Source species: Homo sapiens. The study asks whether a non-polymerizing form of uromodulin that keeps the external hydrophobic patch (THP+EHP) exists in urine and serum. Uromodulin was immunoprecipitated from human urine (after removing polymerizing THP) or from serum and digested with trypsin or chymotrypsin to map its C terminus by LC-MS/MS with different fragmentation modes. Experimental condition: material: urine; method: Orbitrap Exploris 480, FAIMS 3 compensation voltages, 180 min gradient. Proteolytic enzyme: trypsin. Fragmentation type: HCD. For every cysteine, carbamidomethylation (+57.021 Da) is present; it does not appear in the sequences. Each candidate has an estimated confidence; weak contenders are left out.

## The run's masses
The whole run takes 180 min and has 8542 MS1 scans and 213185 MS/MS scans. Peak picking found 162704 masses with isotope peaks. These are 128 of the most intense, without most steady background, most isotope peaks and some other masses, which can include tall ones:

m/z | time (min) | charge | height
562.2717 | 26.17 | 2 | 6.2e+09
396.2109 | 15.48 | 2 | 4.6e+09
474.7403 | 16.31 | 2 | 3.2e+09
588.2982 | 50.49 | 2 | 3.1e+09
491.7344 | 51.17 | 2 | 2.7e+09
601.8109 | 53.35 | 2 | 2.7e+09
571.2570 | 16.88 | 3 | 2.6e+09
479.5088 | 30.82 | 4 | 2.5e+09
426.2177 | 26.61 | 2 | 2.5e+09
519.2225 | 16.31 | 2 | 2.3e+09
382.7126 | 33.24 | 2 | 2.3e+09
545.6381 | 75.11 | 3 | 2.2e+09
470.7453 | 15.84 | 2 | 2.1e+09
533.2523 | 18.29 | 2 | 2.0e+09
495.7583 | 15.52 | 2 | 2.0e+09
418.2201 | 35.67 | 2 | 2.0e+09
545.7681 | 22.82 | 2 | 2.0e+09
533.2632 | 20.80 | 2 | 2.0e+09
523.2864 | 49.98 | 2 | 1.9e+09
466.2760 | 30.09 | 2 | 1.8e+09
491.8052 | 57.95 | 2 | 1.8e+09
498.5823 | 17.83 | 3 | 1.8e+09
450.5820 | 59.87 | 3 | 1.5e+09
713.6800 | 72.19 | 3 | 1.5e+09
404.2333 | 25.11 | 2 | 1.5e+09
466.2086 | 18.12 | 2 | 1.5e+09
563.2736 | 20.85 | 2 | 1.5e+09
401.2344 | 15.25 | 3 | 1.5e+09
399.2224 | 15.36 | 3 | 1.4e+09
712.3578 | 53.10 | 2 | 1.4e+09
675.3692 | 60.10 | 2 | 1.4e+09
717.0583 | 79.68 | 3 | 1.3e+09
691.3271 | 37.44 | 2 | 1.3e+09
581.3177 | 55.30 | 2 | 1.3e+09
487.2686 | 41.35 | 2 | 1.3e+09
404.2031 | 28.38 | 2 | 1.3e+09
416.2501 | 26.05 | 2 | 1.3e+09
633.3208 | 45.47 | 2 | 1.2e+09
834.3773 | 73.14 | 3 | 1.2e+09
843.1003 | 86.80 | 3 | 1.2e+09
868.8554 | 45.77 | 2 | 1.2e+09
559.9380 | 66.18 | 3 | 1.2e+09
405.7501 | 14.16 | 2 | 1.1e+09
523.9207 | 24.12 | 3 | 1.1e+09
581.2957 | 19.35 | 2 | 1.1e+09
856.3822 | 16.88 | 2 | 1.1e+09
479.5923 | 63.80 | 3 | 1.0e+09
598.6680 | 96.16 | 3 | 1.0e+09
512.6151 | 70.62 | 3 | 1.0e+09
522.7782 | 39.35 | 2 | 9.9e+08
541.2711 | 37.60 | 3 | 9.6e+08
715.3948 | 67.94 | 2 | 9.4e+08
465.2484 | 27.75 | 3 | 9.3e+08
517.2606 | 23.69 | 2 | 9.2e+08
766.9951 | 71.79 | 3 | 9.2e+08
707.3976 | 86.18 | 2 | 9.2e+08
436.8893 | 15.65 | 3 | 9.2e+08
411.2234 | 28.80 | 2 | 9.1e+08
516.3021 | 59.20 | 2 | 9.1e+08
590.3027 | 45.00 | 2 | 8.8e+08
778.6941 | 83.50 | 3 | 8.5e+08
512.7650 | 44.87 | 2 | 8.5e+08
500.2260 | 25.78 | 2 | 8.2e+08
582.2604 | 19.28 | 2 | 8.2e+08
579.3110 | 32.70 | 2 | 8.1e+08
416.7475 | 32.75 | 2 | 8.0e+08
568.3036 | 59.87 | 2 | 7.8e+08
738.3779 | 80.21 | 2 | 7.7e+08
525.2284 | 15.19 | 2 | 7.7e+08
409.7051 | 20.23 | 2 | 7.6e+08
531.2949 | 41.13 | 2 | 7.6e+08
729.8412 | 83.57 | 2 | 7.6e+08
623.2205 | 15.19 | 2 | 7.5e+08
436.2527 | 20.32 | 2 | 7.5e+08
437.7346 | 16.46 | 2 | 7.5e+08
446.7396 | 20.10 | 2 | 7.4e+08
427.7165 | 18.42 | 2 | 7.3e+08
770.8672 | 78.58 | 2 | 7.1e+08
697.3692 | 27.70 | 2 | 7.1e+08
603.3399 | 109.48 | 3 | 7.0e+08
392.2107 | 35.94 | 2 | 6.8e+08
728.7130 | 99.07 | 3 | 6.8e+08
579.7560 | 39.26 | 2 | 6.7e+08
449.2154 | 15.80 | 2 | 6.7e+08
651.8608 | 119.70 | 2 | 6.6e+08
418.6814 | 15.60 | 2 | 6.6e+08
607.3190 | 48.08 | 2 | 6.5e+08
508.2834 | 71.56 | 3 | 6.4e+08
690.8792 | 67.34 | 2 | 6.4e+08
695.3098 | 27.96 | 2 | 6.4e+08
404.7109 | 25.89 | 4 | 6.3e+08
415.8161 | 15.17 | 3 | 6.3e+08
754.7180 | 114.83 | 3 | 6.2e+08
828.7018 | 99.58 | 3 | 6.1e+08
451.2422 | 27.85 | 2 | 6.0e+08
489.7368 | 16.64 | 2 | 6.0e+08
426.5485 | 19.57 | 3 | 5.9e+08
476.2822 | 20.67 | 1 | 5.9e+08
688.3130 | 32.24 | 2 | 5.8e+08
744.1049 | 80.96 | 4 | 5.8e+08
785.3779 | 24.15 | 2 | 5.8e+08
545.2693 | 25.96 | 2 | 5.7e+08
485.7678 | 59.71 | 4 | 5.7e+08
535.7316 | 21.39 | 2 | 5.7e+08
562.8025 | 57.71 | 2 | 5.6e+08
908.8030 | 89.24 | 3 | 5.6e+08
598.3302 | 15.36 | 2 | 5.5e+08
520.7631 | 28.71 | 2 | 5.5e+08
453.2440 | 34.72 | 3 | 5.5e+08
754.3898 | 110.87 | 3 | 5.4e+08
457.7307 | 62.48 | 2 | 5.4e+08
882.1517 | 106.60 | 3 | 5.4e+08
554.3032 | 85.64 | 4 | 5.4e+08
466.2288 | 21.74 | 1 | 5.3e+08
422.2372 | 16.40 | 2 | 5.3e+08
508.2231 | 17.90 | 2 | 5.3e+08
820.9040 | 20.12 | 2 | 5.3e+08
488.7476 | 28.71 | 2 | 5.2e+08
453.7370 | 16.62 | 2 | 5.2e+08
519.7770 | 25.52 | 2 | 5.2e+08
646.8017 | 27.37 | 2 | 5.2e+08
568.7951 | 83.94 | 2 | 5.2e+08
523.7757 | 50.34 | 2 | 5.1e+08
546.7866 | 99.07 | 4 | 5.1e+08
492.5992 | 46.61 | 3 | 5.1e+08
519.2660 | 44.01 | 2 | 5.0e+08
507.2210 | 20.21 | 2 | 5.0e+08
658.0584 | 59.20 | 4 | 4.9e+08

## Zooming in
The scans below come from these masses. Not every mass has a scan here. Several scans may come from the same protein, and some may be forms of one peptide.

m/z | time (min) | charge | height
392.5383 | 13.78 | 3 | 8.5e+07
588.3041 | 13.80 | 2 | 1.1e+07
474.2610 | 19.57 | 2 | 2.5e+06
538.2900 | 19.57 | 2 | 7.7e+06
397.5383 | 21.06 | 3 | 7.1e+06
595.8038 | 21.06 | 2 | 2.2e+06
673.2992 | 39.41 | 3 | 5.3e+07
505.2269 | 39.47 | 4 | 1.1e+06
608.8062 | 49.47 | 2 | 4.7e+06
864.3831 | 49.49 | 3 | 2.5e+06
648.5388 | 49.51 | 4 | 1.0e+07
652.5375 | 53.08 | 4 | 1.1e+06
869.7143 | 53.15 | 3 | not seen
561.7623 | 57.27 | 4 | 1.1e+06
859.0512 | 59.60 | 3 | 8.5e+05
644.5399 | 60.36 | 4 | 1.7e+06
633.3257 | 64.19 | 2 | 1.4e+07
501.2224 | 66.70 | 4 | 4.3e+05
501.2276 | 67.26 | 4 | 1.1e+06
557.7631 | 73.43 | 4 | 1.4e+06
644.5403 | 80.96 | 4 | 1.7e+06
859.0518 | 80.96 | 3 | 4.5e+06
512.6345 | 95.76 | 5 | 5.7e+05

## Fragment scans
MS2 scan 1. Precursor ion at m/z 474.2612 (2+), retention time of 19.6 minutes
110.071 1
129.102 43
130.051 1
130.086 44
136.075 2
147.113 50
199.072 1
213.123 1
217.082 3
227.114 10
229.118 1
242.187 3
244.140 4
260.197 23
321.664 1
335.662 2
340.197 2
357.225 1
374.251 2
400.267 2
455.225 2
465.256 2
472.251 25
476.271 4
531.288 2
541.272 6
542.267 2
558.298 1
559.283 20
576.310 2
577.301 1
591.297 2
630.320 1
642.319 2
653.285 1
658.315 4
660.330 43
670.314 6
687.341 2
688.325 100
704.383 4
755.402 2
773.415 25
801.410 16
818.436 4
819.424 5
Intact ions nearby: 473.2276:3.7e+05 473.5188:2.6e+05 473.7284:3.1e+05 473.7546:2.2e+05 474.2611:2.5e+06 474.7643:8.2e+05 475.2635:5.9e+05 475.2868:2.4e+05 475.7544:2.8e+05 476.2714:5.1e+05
Sequence: SRLDSELK [very strong, 99%]
Fragment annotation:
y1-H2O: 129.102
y1-NH3: 130.086
y1: 147.113
internal SE-H2O: 199.072
internal SE: 217.082
b2-NH3: 227.114
internal LD: 229.118
y2-H2O: 242.187
b2: 244.140
y2: 260.197
b6-H2O++: 335.662
b3-NH3: 340.197
b3: 357.225
b4-NH3: 455.225
precursor-H2O++: 465.256
b4: 472.251
y4: 476.271
a5: 531.288
b5-H2O: 541.272
b5: 559.283
y5: 591.297
a6: 660.330
b6-H2O: 670.314
b6: 688.325
y6: 704.383
a7: 773.415
b7: 801.410

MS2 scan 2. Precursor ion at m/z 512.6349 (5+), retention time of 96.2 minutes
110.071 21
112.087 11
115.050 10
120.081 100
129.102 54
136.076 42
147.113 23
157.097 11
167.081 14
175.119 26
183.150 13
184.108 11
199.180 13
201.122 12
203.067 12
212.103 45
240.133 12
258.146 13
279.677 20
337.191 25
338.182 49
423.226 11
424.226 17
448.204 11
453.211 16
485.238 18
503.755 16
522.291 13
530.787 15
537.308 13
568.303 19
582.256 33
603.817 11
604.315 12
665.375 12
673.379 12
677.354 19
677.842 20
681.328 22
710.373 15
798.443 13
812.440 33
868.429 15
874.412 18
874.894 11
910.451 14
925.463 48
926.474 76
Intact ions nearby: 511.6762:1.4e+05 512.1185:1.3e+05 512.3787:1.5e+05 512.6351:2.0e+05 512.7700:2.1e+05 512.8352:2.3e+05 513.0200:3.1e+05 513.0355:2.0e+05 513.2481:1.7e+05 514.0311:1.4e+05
Sequence: SDQSRLDSELKNMQDMVEDYR [strong, 90%]
Fragment annotation:
imm. R-NH3: 112.087
imm. Y: 136.076
y1: 175.119
b2: 203.067
y2: 338.182
y3: 453.211
y4: 582.256
y5: 681.328
b15++: 874.412

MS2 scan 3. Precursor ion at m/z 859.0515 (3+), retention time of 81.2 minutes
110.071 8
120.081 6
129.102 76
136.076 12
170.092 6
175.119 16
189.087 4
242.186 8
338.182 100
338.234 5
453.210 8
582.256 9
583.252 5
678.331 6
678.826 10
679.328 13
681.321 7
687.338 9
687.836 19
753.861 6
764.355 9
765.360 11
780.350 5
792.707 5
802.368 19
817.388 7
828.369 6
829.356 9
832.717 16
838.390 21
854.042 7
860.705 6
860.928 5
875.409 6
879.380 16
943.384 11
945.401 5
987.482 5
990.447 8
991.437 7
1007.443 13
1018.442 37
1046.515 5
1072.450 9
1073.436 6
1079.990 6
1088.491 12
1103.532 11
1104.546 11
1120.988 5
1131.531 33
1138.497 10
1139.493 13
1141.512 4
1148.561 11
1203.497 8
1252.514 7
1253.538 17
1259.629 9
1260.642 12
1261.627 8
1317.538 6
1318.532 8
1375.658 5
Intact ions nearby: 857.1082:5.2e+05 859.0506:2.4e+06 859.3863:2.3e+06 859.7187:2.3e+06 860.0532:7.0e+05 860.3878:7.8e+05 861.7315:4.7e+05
Compared with scan 2, the neutral mass is about 15.99 Da heavier. Recurring here: scan 2's y1, y2, y3, y4 and y5.
Sequence: SDQSRLDSELKNMQDM[+15.9949]VEDYR [strong, 95%]
Fragment annotation:
imm. Y: 136.076
y1: 175.119
y2: 338.182
y3: 453.210
y4: 582.256
b12-H2O++: 678.331
b12-NH3++: 678.826
b12-NH3++ isotope: 679.328
y5: 681.321
b6: 687.338
y6-CH4SO: 764.355
b7: 802.368
y6: 828.369
y7-CH4SO: 879.380
y7: 943.384
a9: 990.447
y8-CH4SO: 1007.443
b9: 1018.442
a10: 1103.532
b10: 1131.531
b11: 1259.629
b11 isotope: 1260.642

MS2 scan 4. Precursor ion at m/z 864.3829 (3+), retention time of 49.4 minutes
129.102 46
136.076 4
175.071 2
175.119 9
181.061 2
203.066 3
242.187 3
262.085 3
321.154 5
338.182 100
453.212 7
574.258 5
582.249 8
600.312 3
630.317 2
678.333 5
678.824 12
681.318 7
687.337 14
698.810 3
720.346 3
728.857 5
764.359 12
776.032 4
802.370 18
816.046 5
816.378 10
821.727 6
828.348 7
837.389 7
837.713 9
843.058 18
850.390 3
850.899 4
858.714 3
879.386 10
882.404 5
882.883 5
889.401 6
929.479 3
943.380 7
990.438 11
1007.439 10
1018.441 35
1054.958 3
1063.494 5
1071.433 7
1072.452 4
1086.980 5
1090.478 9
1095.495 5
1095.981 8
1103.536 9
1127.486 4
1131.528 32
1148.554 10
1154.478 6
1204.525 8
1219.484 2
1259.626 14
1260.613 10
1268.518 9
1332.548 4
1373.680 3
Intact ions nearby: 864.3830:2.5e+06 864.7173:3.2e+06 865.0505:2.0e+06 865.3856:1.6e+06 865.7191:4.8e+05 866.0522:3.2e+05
Relative to scan 3, the neutral mass is about 15.99 Da heavier. The peaks in common include scan 3's b10, b11, y1, y2, y3, y4, y5 and y7.
Sequence: SDQSRLDSELKNM[+15.9949]QDM[+15.9949]VEDYR [very strong, 99%]
Fragment annotation:
imm. Y: 136.076
a2: 175.071
y1: 175.119
b2: 203.066
internal LK: 242.187
internal NM[+15.9949]: 262.085
y2-NH3: 321.154
y2: 338.182
y3: 453.212
b5: 574.258
y4: 582.249
b11++: 630.317
b12-H2O++: 678.333
b12-NH3++: 678.824
y5: 681.318
b6: 687.337
y6-CH4SO: 764.359
b7: 802.370
b14-NH3++: 816.378
y6: 828.348
precursor-NH3+++: 858.714
y7-CH4SO: 879.386
b15++: 882.404
b8: 889.401
y7: 943.380
y8-CH4SO: 1007.439
b9: 1018.441
y8: 1071.433
a10: 1103.536
b19++: 1127.486
b10: 1131.528
y9-CH4SO: 1154.478
b11: 1259.626
y10-CH4SO: 1268.518
b12: 1373.680

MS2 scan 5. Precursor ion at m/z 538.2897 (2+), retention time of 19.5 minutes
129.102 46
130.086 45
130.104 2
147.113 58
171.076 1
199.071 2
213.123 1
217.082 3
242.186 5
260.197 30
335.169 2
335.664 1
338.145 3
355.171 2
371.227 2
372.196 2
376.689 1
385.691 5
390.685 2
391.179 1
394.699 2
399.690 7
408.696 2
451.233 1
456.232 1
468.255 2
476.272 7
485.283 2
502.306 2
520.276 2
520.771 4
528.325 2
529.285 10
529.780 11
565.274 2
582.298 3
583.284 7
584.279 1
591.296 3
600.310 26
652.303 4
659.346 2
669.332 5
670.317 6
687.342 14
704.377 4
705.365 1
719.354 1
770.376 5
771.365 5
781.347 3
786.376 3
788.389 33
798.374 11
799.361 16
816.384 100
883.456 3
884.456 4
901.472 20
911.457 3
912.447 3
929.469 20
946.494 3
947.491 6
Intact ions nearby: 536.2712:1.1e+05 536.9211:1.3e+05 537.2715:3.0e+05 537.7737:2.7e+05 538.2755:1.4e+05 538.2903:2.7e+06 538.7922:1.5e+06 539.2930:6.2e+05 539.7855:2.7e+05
Relative to scan 1, this peptide measures about 128.06 Da heavier. The two peak together, so the shorter may have broken off the longer in the ion source. Recurring here: scan 1's y1, y2, y4, y5 and y6. Moved by the same mass: that scan's b2 to 372.196 (b3 here), b3 to 485.283 (b4 here), b4 to 600.310 (b5 here), b5 to 687.342 (b6 here), b6 to 816.384 (b7 here).
Sequence: QSRLDSELK [very strong, 99%]
Fragment annotation:
y1-H2O: 129.102
y1-NH3: 130.086
y1-H2O isotope: 130.104
y1: 147.113
b2-NH3: 199.071
internal SE: 217.082
y2-H2O: 242.186
y2: 260.197
b6-H2O++: 335.169
b6-NH3++: 335.664
b3-NH3: 355.171
y3-H2O: 371.227
b3: 372.196
b7-H2O++: 399.690
b7++: 408.696
b8-H2O++: 456.232
b4-NH3: 468.255
y4: 476.272
b4: 485.283
precursor-H2O++: 529.285
precursor-NH3++: 529.780
b5-H2O: 582.298
b5-NH3: 583.284
y5: 591.296
b5: 600.310
a6: 659.346
b6-H2O: 669.332
b6-NH3: 670.317
b6: 687.342
y6: 704.377
a7: 788.389
b7-H2O: 798.374
b7-NH3: 799.361
b7: 816.384
a8: 901.472
b8-H2O: 911.457
b8-NH3: 912.447
b8: 929.469

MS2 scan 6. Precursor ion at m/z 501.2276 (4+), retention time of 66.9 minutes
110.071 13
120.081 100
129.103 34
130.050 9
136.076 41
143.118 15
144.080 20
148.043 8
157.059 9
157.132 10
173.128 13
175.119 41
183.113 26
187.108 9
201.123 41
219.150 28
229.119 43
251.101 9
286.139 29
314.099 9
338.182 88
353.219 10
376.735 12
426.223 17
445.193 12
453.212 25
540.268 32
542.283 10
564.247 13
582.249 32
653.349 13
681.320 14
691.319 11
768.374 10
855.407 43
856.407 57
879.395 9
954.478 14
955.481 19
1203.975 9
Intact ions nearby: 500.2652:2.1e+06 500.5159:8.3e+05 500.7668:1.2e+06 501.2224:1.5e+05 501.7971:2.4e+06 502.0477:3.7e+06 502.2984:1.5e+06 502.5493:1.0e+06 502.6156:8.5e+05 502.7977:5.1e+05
Sequence: LDSELKNM[+15.9949]QDMVEDYR [weak, 45%] or LDSELKNMQDM[+15.9949]VEDYR [weak, 40%]
Fragment annotation, assuming the first:
imm. Y: 136.076
y1: 175.119
a2: 201.123
b2: 229.119
y2: 338.182
b4: 445.193
y3: 453.212
b5-H2O: 540.268
y4-H2O: 564.247
y4: 582.249
y5: 681.320

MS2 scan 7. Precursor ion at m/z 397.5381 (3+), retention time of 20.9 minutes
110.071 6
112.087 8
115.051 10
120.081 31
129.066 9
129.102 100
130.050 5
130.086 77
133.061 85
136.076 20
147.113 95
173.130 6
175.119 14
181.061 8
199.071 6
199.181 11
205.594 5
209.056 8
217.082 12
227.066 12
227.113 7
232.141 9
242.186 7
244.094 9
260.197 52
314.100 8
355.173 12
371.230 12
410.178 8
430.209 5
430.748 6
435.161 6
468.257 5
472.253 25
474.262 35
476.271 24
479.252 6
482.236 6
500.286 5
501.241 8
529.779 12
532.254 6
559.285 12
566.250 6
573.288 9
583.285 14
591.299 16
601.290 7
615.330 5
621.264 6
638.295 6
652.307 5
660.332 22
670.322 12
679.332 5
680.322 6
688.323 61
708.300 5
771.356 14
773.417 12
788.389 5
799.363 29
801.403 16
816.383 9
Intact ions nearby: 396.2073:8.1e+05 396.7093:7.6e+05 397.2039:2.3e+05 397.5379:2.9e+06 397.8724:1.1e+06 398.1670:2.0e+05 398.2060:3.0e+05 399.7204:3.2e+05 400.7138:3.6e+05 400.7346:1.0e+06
Compared with scan 5, this peptide measures about 115.03 Da heavier. The peaks in common include that scan's y1, y2, y4 and y5.
Sequence: DQSRLDSELK [very strong, 99%]
Fragment annotation:
imm. R-NH3: 112.087
y1-H2O: 129.102
y1-NH3: 130.086
y1: 147.113
b2-NH3: 227.066
y2-H2O: 242.186
b2: 244.094
y2: 260.197
b3-NH3: 314.100
y3-H2O: 371.230
y7++: 430.748
internal SRLD: 472.253
y8++: 474.262
y4: 476.271
y9-NH3++: 529.779
y5-H2O: 573.288
b5-NH3: 583.285
y5: 591.299

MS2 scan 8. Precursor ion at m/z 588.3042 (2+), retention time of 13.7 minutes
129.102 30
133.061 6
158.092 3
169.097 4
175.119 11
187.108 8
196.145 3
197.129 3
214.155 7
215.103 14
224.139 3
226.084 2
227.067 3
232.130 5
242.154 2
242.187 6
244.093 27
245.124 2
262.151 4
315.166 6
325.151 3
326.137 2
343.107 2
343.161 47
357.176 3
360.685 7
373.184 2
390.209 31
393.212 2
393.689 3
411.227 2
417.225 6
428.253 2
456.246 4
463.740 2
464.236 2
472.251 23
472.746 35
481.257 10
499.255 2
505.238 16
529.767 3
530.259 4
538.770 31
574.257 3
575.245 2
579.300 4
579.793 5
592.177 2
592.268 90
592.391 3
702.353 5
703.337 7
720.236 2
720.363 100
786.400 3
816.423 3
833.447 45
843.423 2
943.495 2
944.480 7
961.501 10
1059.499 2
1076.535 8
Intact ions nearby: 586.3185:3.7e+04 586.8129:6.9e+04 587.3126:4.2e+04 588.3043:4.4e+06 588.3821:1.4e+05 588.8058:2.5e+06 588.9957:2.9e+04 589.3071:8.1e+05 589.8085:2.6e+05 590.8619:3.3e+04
Sequence: VDQLKSDQSR [very strong, 99%]
Fragment annotation:
y1-NH3: 158.092
y1: 175.119
a2: 187.108
b2: 215.103
internal LK: 242.187
internal DQ: 244.093
y2-NH3: 245.124
y2: 262.151
a3: 315.166
b3-H2O: 325.151
b3-NH3: 326.137
b3: 343.161
internal DQL: 357.176
y6++: 360.685
y3-NH3: 373.184
y3: 390.209
y7++: 417.225
a4: 428.253
b4: 456.246
y8-H2O++: 472.251
y8-NH3++: 472.746
y8++: 481.257
y4: 505.238
y9-H2O++: 529.767
y9-NH3++: 530.259
y9++: 538.770
y5-H2O: 574.257
y5-NH3: 575.245
precursor-H2O++: 579.300
precursor-NH3++: 579.793
y5: 592.268
y6-H2O: 702.353
y6-NH3: 703.337
y6: 720.363
b7: 786.400
y7-NH3: 816.423
y7: 833.447
y8-H2O: 943.495
y8-NH3: 944.480
y8: 961.501
y9-NH3: 1059.499
y9: 1076.535

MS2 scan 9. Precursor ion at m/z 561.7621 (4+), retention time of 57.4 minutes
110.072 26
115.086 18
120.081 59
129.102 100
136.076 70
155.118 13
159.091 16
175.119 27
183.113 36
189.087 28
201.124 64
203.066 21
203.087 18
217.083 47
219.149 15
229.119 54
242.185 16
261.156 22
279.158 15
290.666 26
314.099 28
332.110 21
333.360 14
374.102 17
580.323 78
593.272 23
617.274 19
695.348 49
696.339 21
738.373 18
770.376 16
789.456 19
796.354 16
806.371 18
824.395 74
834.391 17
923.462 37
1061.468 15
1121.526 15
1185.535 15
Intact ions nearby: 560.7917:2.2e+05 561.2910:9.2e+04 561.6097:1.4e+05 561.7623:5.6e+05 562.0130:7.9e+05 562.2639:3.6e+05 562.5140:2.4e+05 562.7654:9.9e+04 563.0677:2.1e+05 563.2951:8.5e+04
Sequence: LDSELKNMQDM[+15.9949]VEDYRNK [moderate, 80%] or LDSELKNM[+15.9949]QDMVEDYRNK [very weak, 5%]
Fragment annotation, assuming the first:
y1-H2O: 129.102
imm. Y: 136.076
internal SE-CO: 189.087
a2: 201.124
internal DS: 203.066
internal SE: 217.083
b2: 229.119
internal LK: 242.185
y2: 261.156
y4++: 290.666
internal DSE-H2O: 314.099
internal DSE: 332.110
y4: 580.323
y9++: 593.272
y5: 695.348
y6: 824.395
y7: 923.462
y9-CH4SO: 1121.526
y9: 1185.535

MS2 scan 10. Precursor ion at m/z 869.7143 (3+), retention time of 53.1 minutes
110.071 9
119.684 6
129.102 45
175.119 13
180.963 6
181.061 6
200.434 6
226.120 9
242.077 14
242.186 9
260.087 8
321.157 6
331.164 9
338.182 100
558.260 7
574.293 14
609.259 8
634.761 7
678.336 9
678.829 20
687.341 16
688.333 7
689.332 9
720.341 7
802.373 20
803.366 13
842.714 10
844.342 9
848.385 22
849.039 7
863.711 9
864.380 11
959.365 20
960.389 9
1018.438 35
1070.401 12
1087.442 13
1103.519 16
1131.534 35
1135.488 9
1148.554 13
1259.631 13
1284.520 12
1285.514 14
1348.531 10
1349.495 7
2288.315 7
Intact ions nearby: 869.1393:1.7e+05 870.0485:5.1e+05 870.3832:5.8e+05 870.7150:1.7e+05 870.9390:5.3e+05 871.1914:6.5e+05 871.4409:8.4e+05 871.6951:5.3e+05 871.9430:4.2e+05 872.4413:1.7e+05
Compared with scan 4, the neutral mass is about 15.99 Da heavier. The peaks in common include scan 4's b6, b7, b9, b10, b11, y1 and y2. Moved by the same mass, divided by the ion's charge: scan 4's b19++ to 1135.488, y6 to 844.342, y7 to 959.365, y8 to 1087.442.
Sequence: SDQSRLDSELKNM[+15.9949]QDM[+31.9898]VEDYR [strong, 85%]
Fragment annotation:
y1: 175.119
internal LK: 242.186
y2-NH3: 321.157
y2: 338.182
b12-H2O++: 678.336
b12-NH3++: 678.829
b6: 687.341
b7: 802.373
y6: 844.342
precursor-CH4SO+++: 848.385
precursor-H2O+++: 863.711
y7: 959.365
b9: 1018.438
y8-NH3: 1070.401
y8: 1087.442
b10: 1131.534
b19++: 1135.488
b11: 1259.631
y10-CH4SO: 1284.520
y10-CH4SO isotope: 1285.514
y10: 1348.531

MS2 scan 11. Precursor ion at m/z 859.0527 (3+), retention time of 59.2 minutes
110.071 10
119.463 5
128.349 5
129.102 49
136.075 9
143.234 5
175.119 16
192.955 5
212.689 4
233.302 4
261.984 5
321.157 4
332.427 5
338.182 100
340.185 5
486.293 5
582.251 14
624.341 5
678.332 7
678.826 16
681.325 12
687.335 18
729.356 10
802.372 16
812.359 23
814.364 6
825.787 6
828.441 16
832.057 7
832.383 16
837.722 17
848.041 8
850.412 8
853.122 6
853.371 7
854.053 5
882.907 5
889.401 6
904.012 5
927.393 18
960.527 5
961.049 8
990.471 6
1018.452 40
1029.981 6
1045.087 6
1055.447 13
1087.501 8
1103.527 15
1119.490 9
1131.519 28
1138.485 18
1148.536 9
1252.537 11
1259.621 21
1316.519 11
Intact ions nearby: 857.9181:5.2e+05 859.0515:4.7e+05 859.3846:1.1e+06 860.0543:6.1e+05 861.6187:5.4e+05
Same precursor as scan 3, but 22 min earlier. A modification may sit on another residue here, which would move the fragments between the two sites. The peaks in common include scan 3's b7, b9, b10, b11, y1, y2, y4 and y5.
Sequence: SDQSRLDSELKNM[+15.9949]QDMVEDYR [very strong, 99%]
Fragment annotation:
imm. Y: 136.075
y1: 175.119
y2-NH3: 321.157
y2: 338.182
y4: 582.251
b12-H2O++: 678.332
b12-NH3++: 678.826
y5: 681.325
b6: 687.335
b7: 802.372
y6: 812.359
precursor-CH4SO+++: 837.722
precursor-NH3+++: 853.371
b8: 889.401
y7: 927.393
b9: 1018.452
y8: 1055.447
a10: 1103.527
b19++: 1119.490
b10: 1131.519
y9-CH4SO: 1138.485
b11: 1259.621
y10: 1316.519

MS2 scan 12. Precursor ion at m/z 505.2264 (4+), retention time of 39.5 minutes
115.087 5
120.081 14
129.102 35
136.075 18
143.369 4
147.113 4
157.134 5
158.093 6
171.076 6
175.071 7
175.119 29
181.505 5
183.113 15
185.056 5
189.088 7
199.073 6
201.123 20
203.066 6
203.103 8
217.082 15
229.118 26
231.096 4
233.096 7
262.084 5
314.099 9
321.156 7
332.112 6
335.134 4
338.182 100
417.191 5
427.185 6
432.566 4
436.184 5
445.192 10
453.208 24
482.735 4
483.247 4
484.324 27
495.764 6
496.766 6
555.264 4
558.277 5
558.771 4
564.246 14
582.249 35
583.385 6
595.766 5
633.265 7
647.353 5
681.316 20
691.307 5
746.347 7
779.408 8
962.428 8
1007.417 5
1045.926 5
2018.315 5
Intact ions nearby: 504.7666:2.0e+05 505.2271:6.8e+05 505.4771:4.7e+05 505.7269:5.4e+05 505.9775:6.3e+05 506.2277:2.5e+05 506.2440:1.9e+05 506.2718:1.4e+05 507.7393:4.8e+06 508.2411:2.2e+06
Compared with scan 3, this peptide measures about 557.26 Da lighter. Recurring here: that scan's y1, y2, y3, y4 and y5.
Sequence: LDSELKNM[+15.9949]QDM[+15.9949]VEDYR [very strong, 99%]
Fragment annotation:
imm. Y: 136.075
y1-NH3: 158.093
internal DS-CO: 175.071
y1: 175.119
internal DS-H2O: 185.056
internal SE-CO: 189.088
a2: 201.123
internal DS: 203.066
internal SE: 217.082
b2: 229.118
internal NM[+15.9949]: 262.084
y2-NH3: 321.156
y2: 338.182
b4-H2O: 427.185
y3-NH3: 436.184
b4: 445.192
y3: 453.208
b5: 558.277
y4-H2O: 564.246
y4: 582.249
b10++: 595.766
y5: 681.316

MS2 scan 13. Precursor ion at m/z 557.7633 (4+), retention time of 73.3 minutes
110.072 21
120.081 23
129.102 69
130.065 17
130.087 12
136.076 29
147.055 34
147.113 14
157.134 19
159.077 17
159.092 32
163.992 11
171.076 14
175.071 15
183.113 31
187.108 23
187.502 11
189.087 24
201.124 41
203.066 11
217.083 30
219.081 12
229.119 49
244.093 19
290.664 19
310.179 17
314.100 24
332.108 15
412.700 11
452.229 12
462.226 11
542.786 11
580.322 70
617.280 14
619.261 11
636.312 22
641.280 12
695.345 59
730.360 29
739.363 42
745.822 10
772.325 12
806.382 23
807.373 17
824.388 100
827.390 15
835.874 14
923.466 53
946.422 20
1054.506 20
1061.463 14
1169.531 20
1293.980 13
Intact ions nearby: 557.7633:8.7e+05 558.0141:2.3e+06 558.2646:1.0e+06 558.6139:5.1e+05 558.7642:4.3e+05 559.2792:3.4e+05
Sequence: LDSELKNMQDMVEDYRNK [very strong, 99%]
Fragment annotation:
y1-H2O: 129.102
y1-NH3: 130.087
imm. Y: 136.076
y1: 147.113
internal DS-CO: 175.071
internal SE-CO: 189.087
a2: 201.124
internal DS: 203.066
internal SE: 217.083
b2: 229.119
internal QD: 244.093
y4++: 290.664
internal DSE-H2O: 314.100
internal DSE: 332.108
y6++: 412.700
y7++: 462.226
y4: 580.322
y5: 695.345
y6-H2O: 806.382
y6-NH3: 807.373
y6: 824.388
y13++: 835.874
y7: 923.466
y8: 1054.506
y9: 1169.531

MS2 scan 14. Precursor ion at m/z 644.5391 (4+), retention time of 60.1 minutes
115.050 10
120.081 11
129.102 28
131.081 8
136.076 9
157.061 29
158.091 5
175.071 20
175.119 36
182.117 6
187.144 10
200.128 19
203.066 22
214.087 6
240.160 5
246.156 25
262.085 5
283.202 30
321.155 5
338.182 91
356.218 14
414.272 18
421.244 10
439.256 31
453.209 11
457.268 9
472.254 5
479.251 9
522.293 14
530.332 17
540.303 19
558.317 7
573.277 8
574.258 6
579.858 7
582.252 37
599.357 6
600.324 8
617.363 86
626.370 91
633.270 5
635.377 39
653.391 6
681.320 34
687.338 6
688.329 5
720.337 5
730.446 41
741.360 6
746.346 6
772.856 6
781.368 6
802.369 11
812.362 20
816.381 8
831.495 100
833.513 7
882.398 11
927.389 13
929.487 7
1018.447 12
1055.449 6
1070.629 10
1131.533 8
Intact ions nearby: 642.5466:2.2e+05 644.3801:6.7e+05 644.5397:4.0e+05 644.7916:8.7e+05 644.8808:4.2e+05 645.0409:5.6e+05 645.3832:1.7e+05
Same neutral mass as scan 3, in a different charge state, but 21 min earlier. A modification may sit on another residue here, which would move the fragments between the two sites. The peaks in common include scan 3's b7, b9, b10, y1, y2, y3, y4 and y5.
Sequence: SDQSRLDSELKNM[+15.9949]QDMVEDYR [very strong, 99%]
Fragment annotation:
imm. Y: 136.076
y1-NH3: 158.091
a2: 175.071
y1: 175.119
b2: 203.066
y2-NH3: 321.155
y2: 338.182
y3: 453.209
internal SRLD: 472.254
b5: 574.258
y4: 582.252
y5: 681.320
b6: 687.338
b7: 802.369
y6: 812.362
b15++: 882.398
y7: 927.389
b9: 1018.447
y8: 1055.449
b10: 1131.533

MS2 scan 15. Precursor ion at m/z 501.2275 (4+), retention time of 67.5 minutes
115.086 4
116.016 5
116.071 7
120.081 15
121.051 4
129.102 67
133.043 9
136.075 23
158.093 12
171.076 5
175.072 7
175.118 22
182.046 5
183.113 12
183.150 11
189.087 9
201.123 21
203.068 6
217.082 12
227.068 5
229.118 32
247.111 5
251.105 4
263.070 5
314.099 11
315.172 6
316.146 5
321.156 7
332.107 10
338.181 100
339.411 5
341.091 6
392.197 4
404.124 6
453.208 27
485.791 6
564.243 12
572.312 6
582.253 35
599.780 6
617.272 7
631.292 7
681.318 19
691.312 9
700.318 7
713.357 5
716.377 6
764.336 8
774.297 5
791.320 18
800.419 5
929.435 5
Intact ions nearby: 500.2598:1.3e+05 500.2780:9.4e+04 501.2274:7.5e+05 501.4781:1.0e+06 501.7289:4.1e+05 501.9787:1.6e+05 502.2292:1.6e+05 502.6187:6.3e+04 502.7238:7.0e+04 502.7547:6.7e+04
Relative to scan 12, this peptide measures about 16.00 Da lighter. Recurring here: scan 12's b2, y1, y2, y3, y4 and y5.
Sequence: LDSELKNM[+15.9949]QDMVEDYR [weak, 60%] or LDSELKNMQDM[+15.9949]VEDYR [very weak, 35%]
Fragment annotation, assuming the first:
imm. Y: 136.075
y1-NH3: 158.093
internal DS-CO: 175.072
y1: 175.118
internal SE-CO: 189.087
a2: 201.123
internal DS: 203.068
internal SE: 217.082
b2: 229.118
internal DSE-H2O: 314.099
b3: 316.146
y2-NH3: 321.156
internal DSE: 332.107
y2: 338.181
b7-NH3++: 392.197
y3: 453.208
y4-H2O: 564.243
y4: 582.253
y5: 681.318
b7: 800.419
b8-H2O: 929.435

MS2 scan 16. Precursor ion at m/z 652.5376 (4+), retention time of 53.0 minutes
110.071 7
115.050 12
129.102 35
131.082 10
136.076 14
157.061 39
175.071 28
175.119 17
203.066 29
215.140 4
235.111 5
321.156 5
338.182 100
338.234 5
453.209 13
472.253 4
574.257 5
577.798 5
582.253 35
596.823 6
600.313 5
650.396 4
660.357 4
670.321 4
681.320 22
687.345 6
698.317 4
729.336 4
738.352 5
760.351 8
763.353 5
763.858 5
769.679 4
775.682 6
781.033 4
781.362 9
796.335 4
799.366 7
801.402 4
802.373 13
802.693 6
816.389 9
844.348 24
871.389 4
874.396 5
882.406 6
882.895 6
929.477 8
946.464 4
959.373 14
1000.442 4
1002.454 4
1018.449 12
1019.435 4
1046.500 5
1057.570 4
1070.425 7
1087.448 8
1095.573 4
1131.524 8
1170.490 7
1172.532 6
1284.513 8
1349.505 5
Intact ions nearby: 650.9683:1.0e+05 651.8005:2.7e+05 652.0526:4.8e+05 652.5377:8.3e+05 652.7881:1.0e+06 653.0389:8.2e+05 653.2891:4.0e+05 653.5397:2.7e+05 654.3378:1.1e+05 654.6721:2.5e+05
Same neutral mass as scan 10, in a different charge state and at about the same time. Shared peaks include that scan's b7, b9, b10, y1, y2, y6, y7 and y8.
Sequence: SDQSRLDSELKNM[+15.9949]QDM[+31.9898]VEDYR [strong, 90%]
Fragment annotation:
imm. Y: 136.076
a2: 175.071
y1: 175.119
b2: 203.066
y2-NH3: 321.156
y2: 338.182
y3: 453.209
internal SRLD: 472.253
b5: 574.257
y4: 582.253
b6-NH3: 670.321
y5: 681.320
b6: 687.345
b7: 802.373
y6: 844.348
b8-H2O: 871.389
b15++: 882.406
y7: 959.373
b9-H2O: 1000.442
b9: 1018.449
y8-NH3: 1070.425
y8: 1087.448
b10: 1131.524
y10-CH4SO: 1284.513

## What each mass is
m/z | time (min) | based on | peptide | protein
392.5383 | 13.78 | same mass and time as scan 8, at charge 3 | VDQLKSDQSR | KRT1 (or a close relative), a contaminant
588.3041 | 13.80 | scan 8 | VDQLKSDQSR | KRT1 (or a close relative), a contaminant
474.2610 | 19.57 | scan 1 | SRLDSELK | KRT1 (or a close relative), a contaminant
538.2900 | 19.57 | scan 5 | QSRLDSELK | KRT1 (or a close relative), a contaminant
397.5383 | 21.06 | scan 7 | DQSRLDSELK | KRT1 (or a close relative), a contaminant
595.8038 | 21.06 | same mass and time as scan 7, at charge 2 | DQSRLDSELK | KRT1 (or a close relative), a contaminant
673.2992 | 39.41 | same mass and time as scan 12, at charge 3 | LDSELKNM[+15.9949]QDM[+15.9949]VEDYR | KRT1 (or a close relative), a contaminant
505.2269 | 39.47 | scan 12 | LDSELKNM[+15.9949]QDM[+15.9949]VEDYR | KRT1 (or a close relative), a contaminant
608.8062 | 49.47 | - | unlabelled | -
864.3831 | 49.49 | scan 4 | SDQSRLDSELKNM[+15.9949]QDM[+15.9949]VEDYR | KRT1 (or a close relative), a contaminant
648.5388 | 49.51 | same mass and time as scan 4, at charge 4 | SDQSRLDSELKNM[+15.9949]QDM[+15.9949]VEDYR | KRT1 (or a close relative), a contaminant
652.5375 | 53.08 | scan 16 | SDQSRLDSELKNM[+15.9949]QDM[+31.9898]VEDYR | KRT1 (or a close relative), a contaminant
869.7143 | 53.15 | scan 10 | SDQSRLDSELKNM[+15.9949]QDM[+31.9898]VEDYR | KRT1 (or a close relative), a contaminant
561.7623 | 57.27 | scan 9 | LDSELKNMQDM[+15.9949]VEDYRNK (site uncertain) | KRT1 (or a close relative), a contaminant
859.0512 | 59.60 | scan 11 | SDQSRLDSELKNM[+15.9949]QDMVEDYR | KRT1 (or a close relative), a contaminant
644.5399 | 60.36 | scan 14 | SDQSRLDSELKNM[+15.9949]QDMVEDYR | KRT1 (or a close relative), a contaminant
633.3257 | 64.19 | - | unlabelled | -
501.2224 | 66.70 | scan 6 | LDSELKNM[+15.9949]QDMVEDYR (site uncertain) | KRT1 (or a close relative), a contaminant
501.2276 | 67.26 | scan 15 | LDSELKNM[+15.9949]QDMVEDYR (site uncertain) | KRT1 (or a close relative), a contaminant
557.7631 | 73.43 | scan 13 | LDSELKNMQDMVEDYRNK | KRT1 (or a close relative), a contaminant
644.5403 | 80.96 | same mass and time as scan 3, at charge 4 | SDQSRLDSELKNMQDM[+15.9949]VEDYR | KRT1 (or a close relative), a contaminant
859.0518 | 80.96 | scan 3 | SDQSRLDSELKNMQDM[+15.9949]VEDYR | KRT1 (or a close relative), a contaminant
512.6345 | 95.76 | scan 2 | SDQSRLDSELKNMQDMVEDYR | KRT1 (or a close relative), a contaminant

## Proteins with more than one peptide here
- Scans 1, 2, 3, 4, 5, 6, 7, 8, 9, 10, 11, 12, 13, 14, 15 and 16: 7 peptides of Keratin, type II cytoskeletal 1 (KRT1, P04264), a common contaminant. These scans cover residues 242-269 of its 644 residues.